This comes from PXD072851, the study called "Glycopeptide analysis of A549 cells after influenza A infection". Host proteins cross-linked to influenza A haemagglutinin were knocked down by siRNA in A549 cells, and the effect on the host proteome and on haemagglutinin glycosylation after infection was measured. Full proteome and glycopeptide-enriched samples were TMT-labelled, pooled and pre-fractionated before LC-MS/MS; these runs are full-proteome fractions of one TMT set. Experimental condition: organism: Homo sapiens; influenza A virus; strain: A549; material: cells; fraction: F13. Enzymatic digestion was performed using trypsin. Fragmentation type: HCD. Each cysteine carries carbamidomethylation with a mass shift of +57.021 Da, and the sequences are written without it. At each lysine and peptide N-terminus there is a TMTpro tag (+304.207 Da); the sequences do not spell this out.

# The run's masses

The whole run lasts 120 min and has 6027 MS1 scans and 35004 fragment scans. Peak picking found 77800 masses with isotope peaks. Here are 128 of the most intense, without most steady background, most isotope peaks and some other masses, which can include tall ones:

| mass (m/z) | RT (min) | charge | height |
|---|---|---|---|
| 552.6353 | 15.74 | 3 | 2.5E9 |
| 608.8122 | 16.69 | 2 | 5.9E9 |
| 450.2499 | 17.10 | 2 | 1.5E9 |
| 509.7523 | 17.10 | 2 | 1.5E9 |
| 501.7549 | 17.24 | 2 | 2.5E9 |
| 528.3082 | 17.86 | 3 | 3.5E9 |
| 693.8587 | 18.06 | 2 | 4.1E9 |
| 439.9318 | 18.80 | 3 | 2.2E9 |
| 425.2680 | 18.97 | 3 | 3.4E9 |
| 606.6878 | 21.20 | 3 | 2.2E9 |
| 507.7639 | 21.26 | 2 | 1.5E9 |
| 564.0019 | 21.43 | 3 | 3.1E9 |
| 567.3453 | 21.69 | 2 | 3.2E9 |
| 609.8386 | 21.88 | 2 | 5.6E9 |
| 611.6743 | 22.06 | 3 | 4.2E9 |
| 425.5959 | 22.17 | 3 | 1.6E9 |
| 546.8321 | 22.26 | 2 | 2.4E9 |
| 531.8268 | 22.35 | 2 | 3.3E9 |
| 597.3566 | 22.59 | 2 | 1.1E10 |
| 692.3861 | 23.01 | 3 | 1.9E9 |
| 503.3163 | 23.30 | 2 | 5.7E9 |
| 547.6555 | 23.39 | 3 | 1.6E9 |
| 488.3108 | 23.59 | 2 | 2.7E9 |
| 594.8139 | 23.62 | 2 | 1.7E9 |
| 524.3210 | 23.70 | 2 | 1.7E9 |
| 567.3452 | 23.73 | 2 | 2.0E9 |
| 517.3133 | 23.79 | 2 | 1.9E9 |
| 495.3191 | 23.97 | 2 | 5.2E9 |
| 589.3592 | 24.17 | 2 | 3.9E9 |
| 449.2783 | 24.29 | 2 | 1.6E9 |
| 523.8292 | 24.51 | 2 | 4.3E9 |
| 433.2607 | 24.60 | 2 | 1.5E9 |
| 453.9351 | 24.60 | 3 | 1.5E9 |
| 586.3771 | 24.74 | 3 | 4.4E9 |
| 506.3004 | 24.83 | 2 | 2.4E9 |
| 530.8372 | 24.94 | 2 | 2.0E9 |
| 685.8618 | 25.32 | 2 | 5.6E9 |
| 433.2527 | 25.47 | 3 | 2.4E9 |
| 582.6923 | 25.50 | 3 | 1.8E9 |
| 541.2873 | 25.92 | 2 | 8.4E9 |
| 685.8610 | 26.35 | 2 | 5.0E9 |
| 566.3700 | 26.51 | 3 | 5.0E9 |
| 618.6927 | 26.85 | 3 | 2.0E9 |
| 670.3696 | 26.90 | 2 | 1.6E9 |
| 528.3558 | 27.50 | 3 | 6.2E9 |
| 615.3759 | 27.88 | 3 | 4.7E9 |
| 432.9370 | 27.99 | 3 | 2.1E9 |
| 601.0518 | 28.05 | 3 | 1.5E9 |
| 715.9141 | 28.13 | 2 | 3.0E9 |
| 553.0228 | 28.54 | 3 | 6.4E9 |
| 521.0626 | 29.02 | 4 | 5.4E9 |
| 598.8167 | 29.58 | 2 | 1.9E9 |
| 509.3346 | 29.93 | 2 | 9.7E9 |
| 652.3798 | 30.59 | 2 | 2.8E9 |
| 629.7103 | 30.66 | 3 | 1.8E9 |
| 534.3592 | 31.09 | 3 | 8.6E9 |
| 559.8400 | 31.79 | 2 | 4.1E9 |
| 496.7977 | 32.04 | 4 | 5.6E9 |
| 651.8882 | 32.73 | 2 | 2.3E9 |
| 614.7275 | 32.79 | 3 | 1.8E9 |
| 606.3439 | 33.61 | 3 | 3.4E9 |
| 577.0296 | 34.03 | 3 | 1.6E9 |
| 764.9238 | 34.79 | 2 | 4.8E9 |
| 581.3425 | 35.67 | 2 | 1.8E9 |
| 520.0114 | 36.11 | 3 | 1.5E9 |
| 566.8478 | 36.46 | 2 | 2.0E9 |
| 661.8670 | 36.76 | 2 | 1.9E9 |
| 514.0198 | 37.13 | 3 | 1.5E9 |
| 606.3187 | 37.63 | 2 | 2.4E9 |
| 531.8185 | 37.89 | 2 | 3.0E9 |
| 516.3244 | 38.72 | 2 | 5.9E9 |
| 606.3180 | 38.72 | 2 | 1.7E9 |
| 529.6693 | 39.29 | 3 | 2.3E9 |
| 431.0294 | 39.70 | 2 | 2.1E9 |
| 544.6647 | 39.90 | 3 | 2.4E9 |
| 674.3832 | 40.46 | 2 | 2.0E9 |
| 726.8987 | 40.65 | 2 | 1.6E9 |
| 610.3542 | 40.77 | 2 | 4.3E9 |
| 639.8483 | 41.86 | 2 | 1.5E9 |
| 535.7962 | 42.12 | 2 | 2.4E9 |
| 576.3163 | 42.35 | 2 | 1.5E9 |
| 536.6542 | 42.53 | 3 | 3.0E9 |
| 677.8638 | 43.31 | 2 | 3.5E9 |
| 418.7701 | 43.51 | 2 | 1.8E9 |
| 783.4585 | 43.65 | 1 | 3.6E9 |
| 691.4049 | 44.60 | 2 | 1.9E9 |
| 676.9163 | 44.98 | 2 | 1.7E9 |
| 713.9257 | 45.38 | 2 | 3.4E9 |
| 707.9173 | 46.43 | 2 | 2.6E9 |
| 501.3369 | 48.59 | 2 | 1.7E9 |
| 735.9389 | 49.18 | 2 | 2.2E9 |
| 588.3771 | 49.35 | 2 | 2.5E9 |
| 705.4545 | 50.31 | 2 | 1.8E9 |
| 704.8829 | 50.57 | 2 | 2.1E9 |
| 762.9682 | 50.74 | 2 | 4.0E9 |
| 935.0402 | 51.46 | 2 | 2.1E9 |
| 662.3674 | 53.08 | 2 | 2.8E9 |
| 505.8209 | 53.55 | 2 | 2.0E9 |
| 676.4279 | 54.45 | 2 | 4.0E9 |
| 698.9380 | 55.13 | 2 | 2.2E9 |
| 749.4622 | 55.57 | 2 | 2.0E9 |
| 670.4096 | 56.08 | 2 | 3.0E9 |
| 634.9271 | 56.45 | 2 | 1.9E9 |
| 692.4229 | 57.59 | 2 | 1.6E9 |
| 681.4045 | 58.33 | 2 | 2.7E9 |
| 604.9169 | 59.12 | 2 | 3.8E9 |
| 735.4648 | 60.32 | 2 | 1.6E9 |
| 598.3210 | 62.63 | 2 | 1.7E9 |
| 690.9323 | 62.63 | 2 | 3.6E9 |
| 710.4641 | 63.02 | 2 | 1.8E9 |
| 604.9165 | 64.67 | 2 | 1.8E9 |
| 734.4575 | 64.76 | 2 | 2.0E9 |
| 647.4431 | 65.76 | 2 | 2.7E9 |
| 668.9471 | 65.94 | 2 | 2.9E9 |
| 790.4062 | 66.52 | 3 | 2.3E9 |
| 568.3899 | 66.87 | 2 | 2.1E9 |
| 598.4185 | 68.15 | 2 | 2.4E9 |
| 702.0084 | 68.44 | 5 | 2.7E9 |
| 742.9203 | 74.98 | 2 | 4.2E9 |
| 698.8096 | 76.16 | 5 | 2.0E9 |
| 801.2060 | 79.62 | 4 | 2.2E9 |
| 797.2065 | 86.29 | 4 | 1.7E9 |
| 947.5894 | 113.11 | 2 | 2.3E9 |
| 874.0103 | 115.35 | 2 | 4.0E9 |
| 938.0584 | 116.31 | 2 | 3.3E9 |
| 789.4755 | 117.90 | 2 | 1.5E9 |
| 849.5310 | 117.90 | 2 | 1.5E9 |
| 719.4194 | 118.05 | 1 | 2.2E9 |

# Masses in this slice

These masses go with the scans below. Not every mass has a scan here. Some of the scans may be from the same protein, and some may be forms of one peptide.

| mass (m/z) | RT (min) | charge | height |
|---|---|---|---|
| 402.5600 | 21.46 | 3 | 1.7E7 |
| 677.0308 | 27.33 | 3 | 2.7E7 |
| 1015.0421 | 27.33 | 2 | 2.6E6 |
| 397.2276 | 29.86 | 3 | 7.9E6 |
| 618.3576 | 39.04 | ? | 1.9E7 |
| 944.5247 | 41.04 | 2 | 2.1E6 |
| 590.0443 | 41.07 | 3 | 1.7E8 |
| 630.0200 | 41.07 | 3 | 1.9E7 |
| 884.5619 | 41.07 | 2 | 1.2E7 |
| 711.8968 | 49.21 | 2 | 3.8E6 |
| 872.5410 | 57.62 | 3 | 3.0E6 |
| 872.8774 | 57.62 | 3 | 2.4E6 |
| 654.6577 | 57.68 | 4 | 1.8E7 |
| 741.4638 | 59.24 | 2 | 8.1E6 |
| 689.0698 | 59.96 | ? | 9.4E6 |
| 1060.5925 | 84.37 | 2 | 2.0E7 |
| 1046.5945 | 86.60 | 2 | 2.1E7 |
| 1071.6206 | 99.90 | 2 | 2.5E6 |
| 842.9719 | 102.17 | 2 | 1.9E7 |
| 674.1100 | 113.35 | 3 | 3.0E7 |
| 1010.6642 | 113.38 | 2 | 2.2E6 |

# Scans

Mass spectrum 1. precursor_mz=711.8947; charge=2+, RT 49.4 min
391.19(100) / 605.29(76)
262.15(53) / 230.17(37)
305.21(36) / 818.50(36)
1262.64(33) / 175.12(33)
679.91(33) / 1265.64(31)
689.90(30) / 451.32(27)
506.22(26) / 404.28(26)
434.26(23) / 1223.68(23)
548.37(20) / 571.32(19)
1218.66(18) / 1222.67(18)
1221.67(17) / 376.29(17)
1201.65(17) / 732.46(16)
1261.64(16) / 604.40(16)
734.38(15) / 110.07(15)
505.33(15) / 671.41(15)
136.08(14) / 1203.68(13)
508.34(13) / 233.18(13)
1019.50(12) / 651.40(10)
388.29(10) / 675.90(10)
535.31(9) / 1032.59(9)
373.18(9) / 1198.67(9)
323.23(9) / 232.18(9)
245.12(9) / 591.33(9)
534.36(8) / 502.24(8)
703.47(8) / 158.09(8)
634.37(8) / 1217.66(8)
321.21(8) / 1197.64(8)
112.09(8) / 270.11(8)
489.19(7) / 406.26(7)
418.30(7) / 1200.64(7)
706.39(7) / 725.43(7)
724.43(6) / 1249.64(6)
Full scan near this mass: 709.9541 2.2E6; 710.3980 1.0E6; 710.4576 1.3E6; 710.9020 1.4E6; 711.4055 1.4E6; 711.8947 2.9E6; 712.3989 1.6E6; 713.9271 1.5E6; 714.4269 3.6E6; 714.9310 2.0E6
Annotation:
ion	m/z
y1 +R	175.12
y2 +S	262.15
y3 +E	391.19
y4 +N(deam)	506.22
y5 +V	605.29
y9	1019.50
b1 +V	404.28
b2 +T	505.33
b3 +V	604.40
b4 +V	703.47
b5 +D	818.50
b7 +VN(deam)	1032.59
y1-NH3	158.09
y2-NH3	245.12
y3-H2O	373.18
y4-NH3	489.19
a1	376.29
immonium R-NH3	112.09
cleaved tag	305.21
Peptide call: VTVVDVN(deam)ESR (prob. 0.99)

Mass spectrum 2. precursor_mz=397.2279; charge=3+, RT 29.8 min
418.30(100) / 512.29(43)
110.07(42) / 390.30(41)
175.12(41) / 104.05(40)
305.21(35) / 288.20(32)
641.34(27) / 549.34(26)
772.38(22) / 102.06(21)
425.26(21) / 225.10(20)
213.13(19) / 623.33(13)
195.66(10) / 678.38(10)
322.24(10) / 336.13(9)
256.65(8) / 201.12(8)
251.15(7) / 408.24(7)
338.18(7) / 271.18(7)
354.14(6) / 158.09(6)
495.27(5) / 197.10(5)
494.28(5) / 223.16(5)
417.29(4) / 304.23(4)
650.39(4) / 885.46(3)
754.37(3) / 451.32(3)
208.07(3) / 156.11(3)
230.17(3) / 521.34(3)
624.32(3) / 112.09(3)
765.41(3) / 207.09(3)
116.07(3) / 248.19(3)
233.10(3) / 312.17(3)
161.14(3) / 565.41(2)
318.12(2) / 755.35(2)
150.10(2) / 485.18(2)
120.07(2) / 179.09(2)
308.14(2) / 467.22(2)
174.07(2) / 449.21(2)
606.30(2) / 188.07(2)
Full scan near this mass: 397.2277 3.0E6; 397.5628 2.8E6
Annotation:
ion	m/z
y1 +R	175.12
y2 +L	288.20
y3 +H	425.26
y3++	213.13
y4 +S	512.29
y4++	256.65
y5 +E	641.34
y6 +M	772.38
b1 +I	418.30
b2 +M	549.34
b3 +E	678.38
b4 +S	765.41
y1-NH3	158.09
y2-NH3	271.18
y3-NH3	408.24
y4-H2O	494.28
y4-NH3	495.27
y5-H2O	623.33
y5-H2O++	312.17
y6-H2O	754.37
y6-NH3	755.35
a1	390.30
a2	521.34
a3	650.39
int. SH-CO	197.10
int. SH-H2O	207.09
int. HL-CO	223.16
int. SH	225.10
int. HL	251.15
int. ESH-H2O	336.13
int. SHL	338.18
int. ESH	354.14
int. ESHL	467.22
int. MESH	485.18
immonium E	102.06
immonium M	104.05
immonium H	110.07
immonium R-NH3	112.09
cleaved tag	305.21
Peptide call: IMESHLR (prob. 0.99)

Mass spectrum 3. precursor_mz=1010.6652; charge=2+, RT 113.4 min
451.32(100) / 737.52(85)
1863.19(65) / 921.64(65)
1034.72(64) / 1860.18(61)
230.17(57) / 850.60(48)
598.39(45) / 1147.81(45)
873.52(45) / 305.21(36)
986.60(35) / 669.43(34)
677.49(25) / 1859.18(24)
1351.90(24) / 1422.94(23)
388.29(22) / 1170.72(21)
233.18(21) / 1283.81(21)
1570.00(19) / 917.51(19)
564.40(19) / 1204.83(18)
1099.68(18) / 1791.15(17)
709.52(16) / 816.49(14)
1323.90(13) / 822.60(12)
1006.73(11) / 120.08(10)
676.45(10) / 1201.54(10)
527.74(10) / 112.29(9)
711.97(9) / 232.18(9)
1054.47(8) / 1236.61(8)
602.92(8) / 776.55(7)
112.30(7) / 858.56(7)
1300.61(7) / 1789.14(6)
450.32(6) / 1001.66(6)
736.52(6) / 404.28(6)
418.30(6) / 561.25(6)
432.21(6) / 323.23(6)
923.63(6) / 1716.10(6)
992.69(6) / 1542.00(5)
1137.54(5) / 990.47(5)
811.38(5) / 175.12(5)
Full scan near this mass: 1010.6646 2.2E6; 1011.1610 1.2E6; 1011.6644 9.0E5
Annotation:
ion	m/z
y1 +K	451.32
y2 +F	598.39
y3 +A	669.43
y4 +F	816.49
y5 +G	873.52
y6 +L	986.60
y7 +I	1099.68
y8 +A	1170.72
y9 +I	1283.81
b1 +K	737.52
b2 +I	850.60
b3 +A	921.64
b4 +I	1034.72
b5 +L	1147.81
b6 +G	1204.83
b6++	602.92
b7 +F	1351.90
b7++	676.45
b8 +A	1422.94
b8++	711.97
b9 +F	1570.00
a1	709.52
a2	822.60
a4	1006.73
a7	1323.90
a9	1542.00
prec-H2O++	1001.66
immonium F	120.08
cleaved tag	305.21
Peptide call: KIAILGFAFK (prob. 0.99)

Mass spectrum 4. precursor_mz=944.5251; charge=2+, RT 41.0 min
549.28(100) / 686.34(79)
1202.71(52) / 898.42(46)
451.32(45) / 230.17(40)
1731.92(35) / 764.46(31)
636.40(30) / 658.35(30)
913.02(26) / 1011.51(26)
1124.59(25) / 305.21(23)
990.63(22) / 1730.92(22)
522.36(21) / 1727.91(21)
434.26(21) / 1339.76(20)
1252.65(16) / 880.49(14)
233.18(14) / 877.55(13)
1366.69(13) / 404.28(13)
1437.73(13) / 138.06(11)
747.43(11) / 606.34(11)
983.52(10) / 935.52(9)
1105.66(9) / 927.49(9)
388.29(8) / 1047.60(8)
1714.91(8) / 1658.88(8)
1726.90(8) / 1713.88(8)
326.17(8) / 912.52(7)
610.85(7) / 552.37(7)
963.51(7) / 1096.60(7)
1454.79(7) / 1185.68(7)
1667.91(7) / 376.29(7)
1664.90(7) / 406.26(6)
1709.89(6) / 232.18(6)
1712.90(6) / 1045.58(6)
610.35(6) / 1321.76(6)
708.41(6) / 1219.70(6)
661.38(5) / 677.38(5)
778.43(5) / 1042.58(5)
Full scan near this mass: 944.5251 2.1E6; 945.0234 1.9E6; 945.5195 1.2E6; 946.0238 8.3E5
Annotation:
ion	m/z
y1 +K	451.32
y2 +A	522.36
y3 +N	636.40
y4 +Q	764.46
y5 +I	877.55
y6 +L	990.63
y7 +D	1105.66
y8 +P	1202.71
y9 +H	1339.76
y10 +D	1454.79
b1 +E	434.26
b2 +D	549.28
b3 +H	686.34
b5 +PD	898.42
b6 +L	1011.51
b7 +I	1124.59
b8 +Q	1252.65
b9 +N	1366.69
b10 +A	1437.73
y4-NH3	747.43
y8-NH3	1185.68
y9-H2O	1321.76
y9-H2O++	661.38
a1	406.26
a3	658.35
a6	983.52
a7	1096.60
prec-H2O++	935.52
int. PDL	326.17
cleaved tag	305.21
Peptide call: EDHPDLIQNAK (prob. 0.99)
Further peaks fit a co-eluting peptide: VSDATGQM(ox)NLTK, charge 2, m/z 945.02; its peaks: y2 552.37, b3 606.34, b4 677.38, b5 778.43, b7 963.51

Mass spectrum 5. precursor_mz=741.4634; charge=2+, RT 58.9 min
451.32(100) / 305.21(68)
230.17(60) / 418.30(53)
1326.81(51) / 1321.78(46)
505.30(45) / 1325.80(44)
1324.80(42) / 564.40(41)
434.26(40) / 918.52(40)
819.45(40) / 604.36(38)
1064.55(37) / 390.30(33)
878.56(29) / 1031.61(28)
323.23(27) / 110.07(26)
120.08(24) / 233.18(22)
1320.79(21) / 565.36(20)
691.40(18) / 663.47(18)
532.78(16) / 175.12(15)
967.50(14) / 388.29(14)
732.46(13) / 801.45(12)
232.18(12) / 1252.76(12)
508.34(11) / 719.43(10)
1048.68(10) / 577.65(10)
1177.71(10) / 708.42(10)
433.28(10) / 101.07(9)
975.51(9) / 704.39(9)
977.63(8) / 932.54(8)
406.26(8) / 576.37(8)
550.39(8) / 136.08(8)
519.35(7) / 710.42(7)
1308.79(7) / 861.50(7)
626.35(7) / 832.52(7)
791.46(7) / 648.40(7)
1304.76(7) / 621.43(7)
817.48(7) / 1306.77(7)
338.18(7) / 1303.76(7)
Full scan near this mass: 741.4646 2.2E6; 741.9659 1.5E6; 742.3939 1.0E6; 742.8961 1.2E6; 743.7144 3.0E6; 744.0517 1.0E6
Annotation:
ion	m/z
y1 +K	451.32
y2 +L	564.40
y3 +V	663.47
y5 +SQ	878.56
y6 +V	977.63
y7 +A	1048.68
b1 +E	434.26
b2 +A	505.30
b3 +V	604.36
b4 +S	691.40
b5 +Q	819.45
b6 +V	918.52
b7 +L	1031.61
b5-H2O	801.45
a1	406.26
a3	576.37
a5	791.46
prec-H2O++	732.46
immonium Q	101.07
cleaved tag	305.21
Peptide call: EAVSQVLK (prob. 0.99)

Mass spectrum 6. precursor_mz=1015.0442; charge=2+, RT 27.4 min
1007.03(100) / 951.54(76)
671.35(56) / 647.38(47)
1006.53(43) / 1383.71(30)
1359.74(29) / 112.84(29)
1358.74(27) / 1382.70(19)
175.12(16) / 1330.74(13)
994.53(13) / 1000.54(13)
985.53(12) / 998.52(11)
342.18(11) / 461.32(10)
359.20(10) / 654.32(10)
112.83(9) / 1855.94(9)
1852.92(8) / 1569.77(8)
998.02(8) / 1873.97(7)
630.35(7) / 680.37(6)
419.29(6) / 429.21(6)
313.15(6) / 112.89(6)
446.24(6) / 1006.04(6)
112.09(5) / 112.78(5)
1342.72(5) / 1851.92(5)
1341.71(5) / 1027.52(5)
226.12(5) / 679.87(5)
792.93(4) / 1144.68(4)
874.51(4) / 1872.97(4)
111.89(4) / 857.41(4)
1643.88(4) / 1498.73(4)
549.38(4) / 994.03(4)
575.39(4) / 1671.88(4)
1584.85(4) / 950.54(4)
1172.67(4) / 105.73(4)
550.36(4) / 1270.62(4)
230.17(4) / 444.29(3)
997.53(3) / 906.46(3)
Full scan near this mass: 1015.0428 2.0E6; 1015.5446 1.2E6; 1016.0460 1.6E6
Annotation:
ion	m/z
y1 +R	175.12
y3 +PS	359.20
y4 +S	446.24
y6 +PQ	671.35
y8 +GE	857.41
y8++	429.21
y10 +GI	1027.52
y13 +LNQ	1382.70
b1 +R	461.32
b3 +AD	647.38
b5 +LN	874.51
b8 +QGI	1172.67
b10 +GE	1358.74
b10++	679.87
y3-NH3	342.18
y6-NH3	654.32
b3-NH3	630.35
b10-NH3	1341.71
a8	1144.68
a10	1330.74
prec-H2O++	1006.04
prec-NH3++	1006.53
int. PQS	313.15
immonium R-NH3	112.09
b10++ M+1	680.37
prec-NH3++ M+1	1007.03
b10-NH3 M+1	1342.72
b10 M+1	1359.74
y13 M+1	1383.71
Peptide call: RADLNQGIGEPQSPSR (prob. 0.99)

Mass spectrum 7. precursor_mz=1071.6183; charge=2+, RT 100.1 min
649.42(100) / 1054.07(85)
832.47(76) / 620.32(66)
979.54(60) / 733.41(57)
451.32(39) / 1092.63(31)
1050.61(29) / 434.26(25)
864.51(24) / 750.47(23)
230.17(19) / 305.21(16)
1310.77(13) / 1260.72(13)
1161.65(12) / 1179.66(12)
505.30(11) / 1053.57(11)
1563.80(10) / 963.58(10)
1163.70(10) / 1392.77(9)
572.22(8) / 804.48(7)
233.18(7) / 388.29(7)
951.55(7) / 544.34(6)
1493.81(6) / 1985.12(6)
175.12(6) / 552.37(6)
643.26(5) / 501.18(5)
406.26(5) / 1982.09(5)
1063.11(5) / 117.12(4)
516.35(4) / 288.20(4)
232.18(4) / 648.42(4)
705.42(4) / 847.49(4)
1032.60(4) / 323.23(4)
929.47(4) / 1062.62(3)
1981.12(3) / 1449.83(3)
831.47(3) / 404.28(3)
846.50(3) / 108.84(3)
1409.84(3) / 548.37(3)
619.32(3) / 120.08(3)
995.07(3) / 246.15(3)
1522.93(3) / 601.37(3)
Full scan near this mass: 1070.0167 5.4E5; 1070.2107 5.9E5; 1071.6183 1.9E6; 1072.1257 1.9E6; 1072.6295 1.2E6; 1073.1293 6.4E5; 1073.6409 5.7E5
Annotation:
ion	m/z
y1 +K	451.32
y2 +T	552.37
y3 +P	649.42
y4 +T	750.47
y5 +N	864.51
y6 +V	963.58
y7 +S	1050.61
y8 +I	1163.70
y9 +F	1310.77
y10 +V	1409.84
y10++	705.42
y11 +L	1522.93
b1 +E	434.26
b2 +A	505.30
b3 +D	620.32
b4 +L	733.41
b5 +V	832.47
b6 +F	979.54
b7 +I	1092.63
b8 +S	1179.66
b10 +VN	1392.77
b11 +T	1493.81
y5-H2O	846.50
y5-NH3	847.49
y7-H2O	1032.60
b8-H2O	1161.65
b9-H2O	1260.72
a1	406.26
a5	804.48
a6	951.55
prec-H2O++	1062.62
prec-NH3++	1063.11
immonium F	120.08
cleaved tag	305.21
Peptide call: EADLVFISVNTPTK (prob. 0.99)

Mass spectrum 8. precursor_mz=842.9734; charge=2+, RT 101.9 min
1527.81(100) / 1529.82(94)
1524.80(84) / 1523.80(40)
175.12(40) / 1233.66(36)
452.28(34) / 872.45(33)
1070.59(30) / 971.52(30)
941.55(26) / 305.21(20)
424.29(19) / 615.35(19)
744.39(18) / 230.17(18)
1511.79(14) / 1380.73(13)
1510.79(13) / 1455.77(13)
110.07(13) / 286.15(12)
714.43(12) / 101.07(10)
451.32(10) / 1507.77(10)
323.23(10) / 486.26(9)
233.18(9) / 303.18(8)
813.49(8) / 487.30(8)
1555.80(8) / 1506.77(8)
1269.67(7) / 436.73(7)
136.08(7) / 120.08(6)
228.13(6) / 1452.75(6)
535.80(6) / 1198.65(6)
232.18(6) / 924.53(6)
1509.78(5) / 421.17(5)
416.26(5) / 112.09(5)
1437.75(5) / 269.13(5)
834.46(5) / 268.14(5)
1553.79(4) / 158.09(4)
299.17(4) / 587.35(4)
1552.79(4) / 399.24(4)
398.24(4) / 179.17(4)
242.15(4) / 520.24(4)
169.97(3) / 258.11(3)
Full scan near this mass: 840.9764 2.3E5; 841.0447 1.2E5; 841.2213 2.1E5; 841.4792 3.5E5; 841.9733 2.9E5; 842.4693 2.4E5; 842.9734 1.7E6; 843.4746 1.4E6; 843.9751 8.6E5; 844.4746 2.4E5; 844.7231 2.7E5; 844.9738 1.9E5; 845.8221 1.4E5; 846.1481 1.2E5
Annotation:
ion	m/z
y1 +R	175.12
y2 +Q	303.18
y3 +I	416.26
y4 +A	487.30
y6 +VQ	714.43
y7 +V	813.49
y8 +Q	941.55
y9++ +E	535.80
y10 +Y	1233.66
b1 +F	452.28
b2 +Y	615.35
b3 +E	744.39
b4 +Q	872.45
b5 +V	971.52
b6 +V	1070.59
b7 +Q	1198.65
b8 +A	1269.67
y1-NH3	158.09
y2-NH3	286.15
y3-NH3	399.24
y8-NH3	924.53
a1	424.29
a2	587.35
prec-NH3++	834.46
int. QV	228.13
int. IQ	242.15
int. EQ	258.11
int. VQA	299.17
int. VVQA	398.24
int. YEQ	421.17
int. YEQV	520.24
immonium Q	101.07
immonium R-NH3	112.09
immonium F	120.08
immonium Y	136.08
cleaved tag	305.21
Peptide call: FYEQVVQAIQR (prob. 0.99)

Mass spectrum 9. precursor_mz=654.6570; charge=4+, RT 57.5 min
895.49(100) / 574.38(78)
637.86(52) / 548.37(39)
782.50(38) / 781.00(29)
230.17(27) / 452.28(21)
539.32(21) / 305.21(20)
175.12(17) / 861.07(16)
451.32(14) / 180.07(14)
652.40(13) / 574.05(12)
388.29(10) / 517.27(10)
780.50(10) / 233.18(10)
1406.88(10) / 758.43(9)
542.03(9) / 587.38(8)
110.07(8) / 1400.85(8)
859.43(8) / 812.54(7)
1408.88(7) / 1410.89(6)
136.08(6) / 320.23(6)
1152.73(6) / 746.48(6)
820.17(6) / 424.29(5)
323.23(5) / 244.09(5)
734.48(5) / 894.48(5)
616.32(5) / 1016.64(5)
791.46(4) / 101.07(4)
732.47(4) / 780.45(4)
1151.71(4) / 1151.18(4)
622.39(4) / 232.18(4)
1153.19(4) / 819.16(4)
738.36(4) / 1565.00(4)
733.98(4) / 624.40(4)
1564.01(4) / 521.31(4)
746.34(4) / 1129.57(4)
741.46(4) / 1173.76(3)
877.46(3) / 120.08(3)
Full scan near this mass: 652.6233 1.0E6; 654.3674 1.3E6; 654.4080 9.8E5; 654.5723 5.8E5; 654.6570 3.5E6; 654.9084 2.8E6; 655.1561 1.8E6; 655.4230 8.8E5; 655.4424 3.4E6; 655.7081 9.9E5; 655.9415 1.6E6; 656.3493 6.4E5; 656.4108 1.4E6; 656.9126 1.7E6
Annotation:
ion	m/z
y1 +K	451.32
y2 +P	548.37
y6++	812.54
y6+++	542.03
y7++ +P	861.07
y7+++	574.38
b1 +F	452.28
b2 +S	539.32
b3 +L	652.40
b5 +QD	895.49
b2-H2O	521.31
a1	424.29
a3	624.40
int. QD	244.09
int. PPNK	741.46
int. PPNKK	1173.76
immonium Q	101.07
immonium F	120.08
cleaved tag	305.21
Peptide call: FSLQDPPNKKPK (prob. 0.99)

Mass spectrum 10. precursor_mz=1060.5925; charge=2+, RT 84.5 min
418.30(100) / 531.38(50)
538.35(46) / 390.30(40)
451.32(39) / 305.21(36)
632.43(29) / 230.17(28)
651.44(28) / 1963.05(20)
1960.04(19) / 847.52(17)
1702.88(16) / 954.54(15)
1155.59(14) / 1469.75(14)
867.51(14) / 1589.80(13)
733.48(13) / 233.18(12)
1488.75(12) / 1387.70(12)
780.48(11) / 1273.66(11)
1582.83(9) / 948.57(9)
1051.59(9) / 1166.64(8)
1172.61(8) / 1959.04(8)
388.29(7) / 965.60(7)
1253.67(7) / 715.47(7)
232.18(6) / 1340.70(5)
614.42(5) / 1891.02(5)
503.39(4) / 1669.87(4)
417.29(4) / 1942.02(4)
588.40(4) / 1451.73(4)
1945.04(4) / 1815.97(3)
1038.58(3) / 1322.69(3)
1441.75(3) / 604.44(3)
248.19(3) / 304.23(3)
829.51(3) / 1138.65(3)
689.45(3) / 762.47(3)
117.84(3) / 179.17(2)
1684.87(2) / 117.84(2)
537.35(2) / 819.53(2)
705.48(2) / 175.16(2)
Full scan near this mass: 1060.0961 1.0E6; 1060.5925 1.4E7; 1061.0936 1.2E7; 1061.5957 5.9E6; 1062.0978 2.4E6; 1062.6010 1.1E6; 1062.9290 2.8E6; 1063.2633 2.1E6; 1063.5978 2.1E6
Annotation:
ion	m/z
y1 +K	451.32
y2 +S	538.35
y3 +L	651.44
y4 +E	780.48
y5 +S	867.51
y6 +S	954.54
y7 +W(diox)	1172.61
y8 +T	1273.66
y9 +N	1387.70
y10 +T	1488.75
y11 +T	1589.80
y12 +L	1702.88
b1 +I	418.30
b2 +L	531.38
b3 +T	632.43
b4 +T	733.48
b5 +N	847.52
b6 +T	948.57
b7 +W(diox)	1166.64
b8 +S	1253.67
b9 +S	1340.70
b10 +E	1469.75
b11 +L	1582.83
b12 +S	1669.87
y4-H2O	762.47
y7-NH3	1155.59
y12-H2O	1684.87
b3-H2O	614.42
b4-H2O	715.47
b5-H2O	829.51
b9-H2O	1322.69
b10-H2O	1451.73
a1	390.30
a2	503.39
a3	604.44
a4	705.48
a5	819.53
a7	1138.65
a10	1441.75
prec-H2O++	1051.59
cleaved tag	305.21
Peptide call: ILTTNTW(diox)SSELSK (prob. 0.90)

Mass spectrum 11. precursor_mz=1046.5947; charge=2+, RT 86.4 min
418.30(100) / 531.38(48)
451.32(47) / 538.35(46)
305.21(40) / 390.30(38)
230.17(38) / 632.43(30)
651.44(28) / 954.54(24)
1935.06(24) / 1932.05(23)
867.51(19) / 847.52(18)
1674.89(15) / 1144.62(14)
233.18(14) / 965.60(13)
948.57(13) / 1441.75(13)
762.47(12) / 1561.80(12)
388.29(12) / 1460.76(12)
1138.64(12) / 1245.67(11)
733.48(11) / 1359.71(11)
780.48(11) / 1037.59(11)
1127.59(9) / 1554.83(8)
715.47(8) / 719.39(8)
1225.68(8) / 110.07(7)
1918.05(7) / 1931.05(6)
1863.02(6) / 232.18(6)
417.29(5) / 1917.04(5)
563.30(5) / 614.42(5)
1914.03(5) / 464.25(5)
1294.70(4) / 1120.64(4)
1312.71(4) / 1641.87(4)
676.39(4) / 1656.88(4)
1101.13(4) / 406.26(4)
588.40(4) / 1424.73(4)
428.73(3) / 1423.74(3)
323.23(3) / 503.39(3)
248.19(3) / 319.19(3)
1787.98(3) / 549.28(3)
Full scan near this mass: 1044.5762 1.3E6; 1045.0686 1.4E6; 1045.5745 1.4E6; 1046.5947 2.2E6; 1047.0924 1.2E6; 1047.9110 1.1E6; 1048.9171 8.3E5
Relative to scan 10, the neutral mass is about 28.00 Da lighter. Shared peaks include scan 10's b5, b6, y1, y2, y3, y4, y5 and y6. Shifted by that mass: scan 10's b7 to 1138.64, b8 to 1225.68, b9 to 1312.71, b10 to 1441.75, b11 to 1554.83.
Annotation:
ion	m/z
y1 +K	451.32
y2 +S	538.35
y3 +L	651.44
y4 +E	780.48
y5 +S	867.51
y6 +S	954.54
y7 +W(kyn)	1144.62
y8 +T	1245.67
y9 +N	1359.71
y10 +T	1460.76
y11 +T	1561.80
y12 +L	1674.89
b1 +I	418.30
b2 +L	531.38
b3 +T	632.43
b4 +T	733.48
b5 +N	847.52
b6 +T	948.57
b7 +W(kyn)	1138.64
b8 +S	1225.68
b9 +S	1312.71
b10 +E	1441.75
b11 +L	1554.83
b12 +S	1641.87
y4-H2O	762.47
y7-NH3	1127.59
y12-H2O	1656.88
b3-H2O	614.42
b4-H2O	715.47
b7-H2O	1120.64
b9-H2O	1294.70
b10-H2O	1423.74
b10-NH3	1424.73
a1	390.30
a2	503.39
prec-H2O++	1037.59
cleaved tag	305.21
Peptide call: ILTTNTW(kyn)SSELSK (prob. 0.90)

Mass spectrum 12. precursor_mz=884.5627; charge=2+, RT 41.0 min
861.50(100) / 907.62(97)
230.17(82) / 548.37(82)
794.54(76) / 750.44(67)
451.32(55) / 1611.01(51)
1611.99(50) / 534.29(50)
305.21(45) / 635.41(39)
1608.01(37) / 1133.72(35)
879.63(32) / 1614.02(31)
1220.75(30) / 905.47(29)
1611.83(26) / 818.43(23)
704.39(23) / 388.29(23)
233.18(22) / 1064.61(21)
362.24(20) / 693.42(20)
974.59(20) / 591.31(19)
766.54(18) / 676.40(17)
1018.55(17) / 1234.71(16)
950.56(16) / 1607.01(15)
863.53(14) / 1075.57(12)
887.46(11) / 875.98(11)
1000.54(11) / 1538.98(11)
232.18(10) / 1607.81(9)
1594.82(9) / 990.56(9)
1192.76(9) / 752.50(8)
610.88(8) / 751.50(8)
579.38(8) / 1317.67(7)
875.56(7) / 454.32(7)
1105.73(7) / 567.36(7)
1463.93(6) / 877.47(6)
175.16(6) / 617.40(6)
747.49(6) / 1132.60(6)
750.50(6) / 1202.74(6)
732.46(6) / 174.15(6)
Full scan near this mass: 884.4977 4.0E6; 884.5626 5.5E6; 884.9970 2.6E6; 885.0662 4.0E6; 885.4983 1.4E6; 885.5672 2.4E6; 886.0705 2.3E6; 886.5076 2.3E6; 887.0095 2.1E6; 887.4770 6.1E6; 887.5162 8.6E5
Annotation:
ion	m/z
y1 +K	451.32
y2 +P	548.37
y3 +S	635.41
y5 +PE	861.50
y6 +L	974.59
b1 +G	362.24
b2 +K	794.54
b3 +L	907.62
b5 +PE	1133.72
b5++	567.36
b6 +S	1220.75
b6++	610.88
y3-H2O	617.40
b6-H2O	1202.74
a2	766.54
a3	879.63
a5	1105.73
a6	1192.76
prec-H2O++	875.56
cleaved tag	305.21
Peptide call: GKLPESPK (prob. 0.99)

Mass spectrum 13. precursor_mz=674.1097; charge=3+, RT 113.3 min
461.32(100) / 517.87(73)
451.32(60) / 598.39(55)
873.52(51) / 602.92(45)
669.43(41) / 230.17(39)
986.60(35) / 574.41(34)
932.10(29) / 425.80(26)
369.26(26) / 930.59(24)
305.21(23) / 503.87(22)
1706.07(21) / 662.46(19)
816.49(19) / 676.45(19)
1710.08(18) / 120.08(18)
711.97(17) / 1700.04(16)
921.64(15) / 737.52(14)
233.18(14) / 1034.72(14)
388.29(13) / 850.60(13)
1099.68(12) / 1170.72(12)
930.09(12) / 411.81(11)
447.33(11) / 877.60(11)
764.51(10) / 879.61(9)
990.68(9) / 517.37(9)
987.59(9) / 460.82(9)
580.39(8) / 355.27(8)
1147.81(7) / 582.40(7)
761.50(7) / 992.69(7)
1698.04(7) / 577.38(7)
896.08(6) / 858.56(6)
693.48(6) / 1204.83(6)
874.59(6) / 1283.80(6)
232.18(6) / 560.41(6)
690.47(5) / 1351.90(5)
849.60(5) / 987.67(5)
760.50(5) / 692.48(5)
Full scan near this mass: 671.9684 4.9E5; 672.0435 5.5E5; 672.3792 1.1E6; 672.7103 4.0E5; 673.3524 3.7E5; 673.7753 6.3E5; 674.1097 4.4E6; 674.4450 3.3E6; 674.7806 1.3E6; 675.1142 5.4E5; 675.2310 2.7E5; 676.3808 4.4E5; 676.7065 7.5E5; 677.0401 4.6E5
The same neutral mass as scan 3, in a different charge state and at about the same time. Shared peaks include that scan's y2, y3, y4, y5, y6, y7, y8 and y9.
Annotation:
ion	m/z
y1 +K	451.32
y2 +F	598.39
y3 +A	669.43
y4 +F	816.49
y5 +G	873.52
y6 +L	986.60
y7 +I	1099.68
y8 +A	1170.72
y9 +I	1283.80
b1 +K	737.52
b1++	369.26
b2 +I	850.60
b2++	425.80
b3 +A	921.64
b3++	461.32
b4 +I	1034.72
b4++	517.87
b5 +L	1147.81
b5++	574.41
b6 +G	1204.83
b6++	602.92
b7 +F	1351.90
b7++	676.45
b8++ +A	711.97
immonium F	120.08
cleaved tag	305.21
Peptide call: KIAILGFAFK (prob. 0.99)

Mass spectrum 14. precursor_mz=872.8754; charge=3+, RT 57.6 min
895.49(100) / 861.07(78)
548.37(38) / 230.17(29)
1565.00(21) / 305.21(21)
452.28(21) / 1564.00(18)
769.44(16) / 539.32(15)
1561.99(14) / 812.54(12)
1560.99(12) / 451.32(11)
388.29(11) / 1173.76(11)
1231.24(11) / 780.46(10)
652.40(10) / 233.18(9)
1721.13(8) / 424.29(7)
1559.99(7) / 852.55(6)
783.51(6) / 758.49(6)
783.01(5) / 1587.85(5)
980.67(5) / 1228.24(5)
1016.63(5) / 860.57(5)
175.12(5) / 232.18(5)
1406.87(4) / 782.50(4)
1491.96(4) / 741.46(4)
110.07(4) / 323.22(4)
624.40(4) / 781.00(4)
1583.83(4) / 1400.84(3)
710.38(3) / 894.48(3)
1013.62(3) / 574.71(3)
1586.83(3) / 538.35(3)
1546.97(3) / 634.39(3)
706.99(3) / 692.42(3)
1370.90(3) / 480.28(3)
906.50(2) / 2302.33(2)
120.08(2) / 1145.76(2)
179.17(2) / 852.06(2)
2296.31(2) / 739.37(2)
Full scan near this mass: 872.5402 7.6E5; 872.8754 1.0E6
Annotation:
ion	m/z
y1 +K	451.32
y2 +P	548.37
y3 +K	980.67
y4++ +K	706.99
y6++ +PN	812.54
y7 +P	1721.13
y7++	861.07
b1 +F	452.28
b2 +S	539.32
b3 +L	652.40
b4 +Q	780.46
b5 +D	895.49
y7-NH3++	852.55
b3-H2O	634.39
a1	424.29
a3	624.40
int. PPNK	741.46
int. PPNKK	1173.76
immonium F	120.08
cleaved tag	305.21
Peptide call: FSLQDPPNKKPK with an M+1 precursor (prob. 0.99)

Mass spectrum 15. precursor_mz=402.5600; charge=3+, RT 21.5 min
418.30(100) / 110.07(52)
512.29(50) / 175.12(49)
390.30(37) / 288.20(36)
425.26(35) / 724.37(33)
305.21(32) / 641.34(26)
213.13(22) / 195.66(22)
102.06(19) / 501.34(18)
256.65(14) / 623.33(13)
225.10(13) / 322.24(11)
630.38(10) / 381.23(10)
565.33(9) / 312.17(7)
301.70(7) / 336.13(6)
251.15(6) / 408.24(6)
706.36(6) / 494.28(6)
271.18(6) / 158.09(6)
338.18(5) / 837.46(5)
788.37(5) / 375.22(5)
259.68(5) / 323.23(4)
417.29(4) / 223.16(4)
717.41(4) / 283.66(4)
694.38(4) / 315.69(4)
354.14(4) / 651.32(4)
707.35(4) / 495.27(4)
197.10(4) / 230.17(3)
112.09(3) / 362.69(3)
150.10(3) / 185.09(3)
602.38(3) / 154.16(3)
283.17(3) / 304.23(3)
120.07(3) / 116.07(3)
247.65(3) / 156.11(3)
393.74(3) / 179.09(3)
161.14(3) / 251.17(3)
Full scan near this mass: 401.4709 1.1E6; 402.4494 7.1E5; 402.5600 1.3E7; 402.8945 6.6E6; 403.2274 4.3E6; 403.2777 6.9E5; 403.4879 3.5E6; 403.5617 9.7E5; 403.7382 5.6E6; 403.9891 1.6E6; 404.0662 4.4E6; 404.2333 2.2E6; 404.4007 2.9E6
Relative to scan 2, this peptide measures about 16.00 Da heavier. Recurring here: that scan's b1, y1, y2, y3, y3++, y4, y4++ and y5. Shifted by that mass: scan 2's b2 to 565.33, b3 to 694.38, y6 to 788.37.
Annotation:
ion	m/z
y1 +R	175.12
y2 +L	288.20
y3 +H	425.26
y3++	213.13
y4 +S	512.29
y4++	256.65
y5 +E	641.34
y6 +M(ox)	788.37
b1 +I	418.30
b2 +M(ox)	565.33
b3 +E	694.38
y1-NH3	158.09
y2-NH3	271.18
y3-NH3	408.24
y4-H2O	494.28
y4-NH3	495.27
y4-H2O++	247.65
y5-H2O	623.33
y5-H2O++	312.17
y6-CH4SO	724.37
b2-CH4SO	501.34
b3-CH4SO	630.38
b4-CH4SO	717.41
a1	390.30
prec-CH4SO+++	381.23
int. SH-CO	197.10
int. HL-CO	223.16
int. SH	225.10
int. HL	251.15
int. ESH-H2O	336.13
int. SHL	338.18
int. ESH	354.14
immonium E	102.06
immonium H	110.07
immonium R-NH3	112.09
cleaved tag	305.21
Peptide call: IM(ox)ESHLR (prob. 0.99)

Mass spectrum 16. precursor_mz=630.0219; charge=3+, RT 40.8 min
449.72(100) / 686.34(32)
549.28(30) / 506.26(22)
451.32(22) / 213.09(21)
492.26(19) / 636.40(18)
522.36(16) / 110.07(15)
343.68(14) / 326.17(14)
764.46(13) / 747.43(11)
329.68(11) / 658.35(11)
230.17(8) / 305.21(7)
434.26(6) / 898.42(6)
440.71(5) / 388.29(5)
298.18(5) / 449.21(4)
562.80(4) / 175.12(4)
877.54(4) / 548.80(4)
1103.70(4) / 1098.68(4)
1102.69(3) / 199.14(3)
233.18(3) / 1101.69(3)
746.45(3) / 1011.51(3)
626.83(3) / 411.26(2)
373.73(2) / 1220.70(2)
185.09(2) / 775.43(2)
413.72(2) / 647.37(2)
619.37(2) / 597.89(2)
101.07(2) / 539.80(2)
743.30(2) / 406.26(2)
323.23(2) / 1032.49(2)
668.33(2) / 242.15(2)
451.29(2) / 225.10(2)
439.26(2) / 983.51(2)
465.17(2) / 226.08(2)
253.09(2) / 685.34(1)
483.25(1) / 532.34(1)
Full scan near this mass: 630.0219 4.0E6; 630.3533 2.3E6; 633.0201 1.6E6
Same neutral mass as scan 4, at another charge and at about the same time. Shared peaks include that scan's b3, b5, b6, y1, y2, y3, y4 and y5.
Annotation:
ion	m/z
y1 +K	451.32
y2 +A	522.36
y3 +N	636.40
y4 +Q	764.46
y5 +I	877.54
b1 +E	434.26
b2 +D	549.28
b3 +H	686.34
b3++	343.68
b5 +PD	898.42
b5++	449.72
b6 +L	1011.51
b6++	506.26
b7++ +I	562.80
b8++ +Q	626.83
y3-NH3	619.37
y4-H2O	746.45
y4-NH3	747.43
b3-H2O	668.33
b5-H2O++	440.71
a1	406.26
a3	658.35
a6	983.51
int. PD-CO	185.09
int. PD	213.09
int. DH-CO	225.10
int. IQ	242.15
int. DH	253.09
int. PDL	326.17
int. PDLI	439.26
int. DHPD	465.17
immonium Q	101.07
immonium H	110.07
cleaved tag	305.21
Peptide call: EDHPDLIQNAK (prob. 0.99)

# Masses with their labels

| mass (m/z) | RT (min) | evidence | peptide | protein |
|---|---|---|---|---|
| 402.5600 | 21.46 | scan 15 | IM(ox)ESHLR | MAN2A1 |
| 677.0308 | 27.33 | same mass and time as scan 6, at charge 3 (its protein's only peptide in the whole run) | RADLNQGIGEPQSPSR | EFHD2 (rests on one peptide) |
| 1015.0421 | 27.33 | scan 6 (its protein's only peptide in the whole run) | RADLNQGIGEPQSPSR | EFHD2 (rests on one peptide) |
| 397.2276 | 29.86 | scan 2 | IMESHLR | MAN2A1 |
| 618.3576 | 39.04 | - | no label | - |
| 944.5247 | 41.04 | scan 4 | EDHPDLIQNAK | UBTF |
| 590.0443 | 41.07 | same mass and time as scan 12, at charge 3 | GKLPESPK | UBTF |
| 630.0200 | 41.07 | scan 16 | EDHPDLIQNAK | UBTF |
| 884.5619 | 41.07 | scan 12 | GKLPESPK | UBTF |
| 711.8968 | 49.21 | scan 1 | VTVVDVN(deam)ESR | UGDH |
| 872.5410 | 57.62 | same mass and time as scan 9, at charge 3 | FSLQDPPNKKPK | UGDH |
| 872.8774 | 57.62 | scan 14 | FSLQDPPNKKPK with an M+1 precursor | UGDH |
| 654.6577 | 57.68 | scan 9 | FSLQDPPNKKPK | UGDH |
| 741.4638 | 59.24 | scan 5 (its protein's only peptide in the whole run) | EAVSQVLK | SOX9 (rests on one peptide) |
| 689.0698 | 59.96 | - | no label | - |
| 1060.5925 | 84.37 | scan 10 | ILTTNTW(diox)SSELSK | UGDH |
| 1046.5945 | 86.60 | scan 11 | ILTTNTW(kyn)SSELSK | UGDH |
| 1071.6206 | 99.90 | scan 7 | EADLVFISVNTPTK | UGDH |
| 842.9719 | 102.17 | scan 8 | FYEQVVQAIQR | PELO |
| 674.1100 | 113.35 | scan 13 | KIAILGFAFK | UGDH |
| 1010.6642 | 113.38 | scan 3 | KIAILGFAFK | UGDH |

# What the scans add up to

- Scans 1, 3, 7, 9, 10, 11, 13 and 14: 5 peptides of UDP-glucose 6-dehydrogenase (UGDH, O60701). These scans cover residues 32-41, 81-94, 208-220, 330-339 and 482-493 of its 494 residues.
- Scans 4, 12 and 16: 2 peptides of Nucleolar transcription factor 1 (UBTF, P17480). These scans cover residues 181-191 and 479-486 of its 764 residues.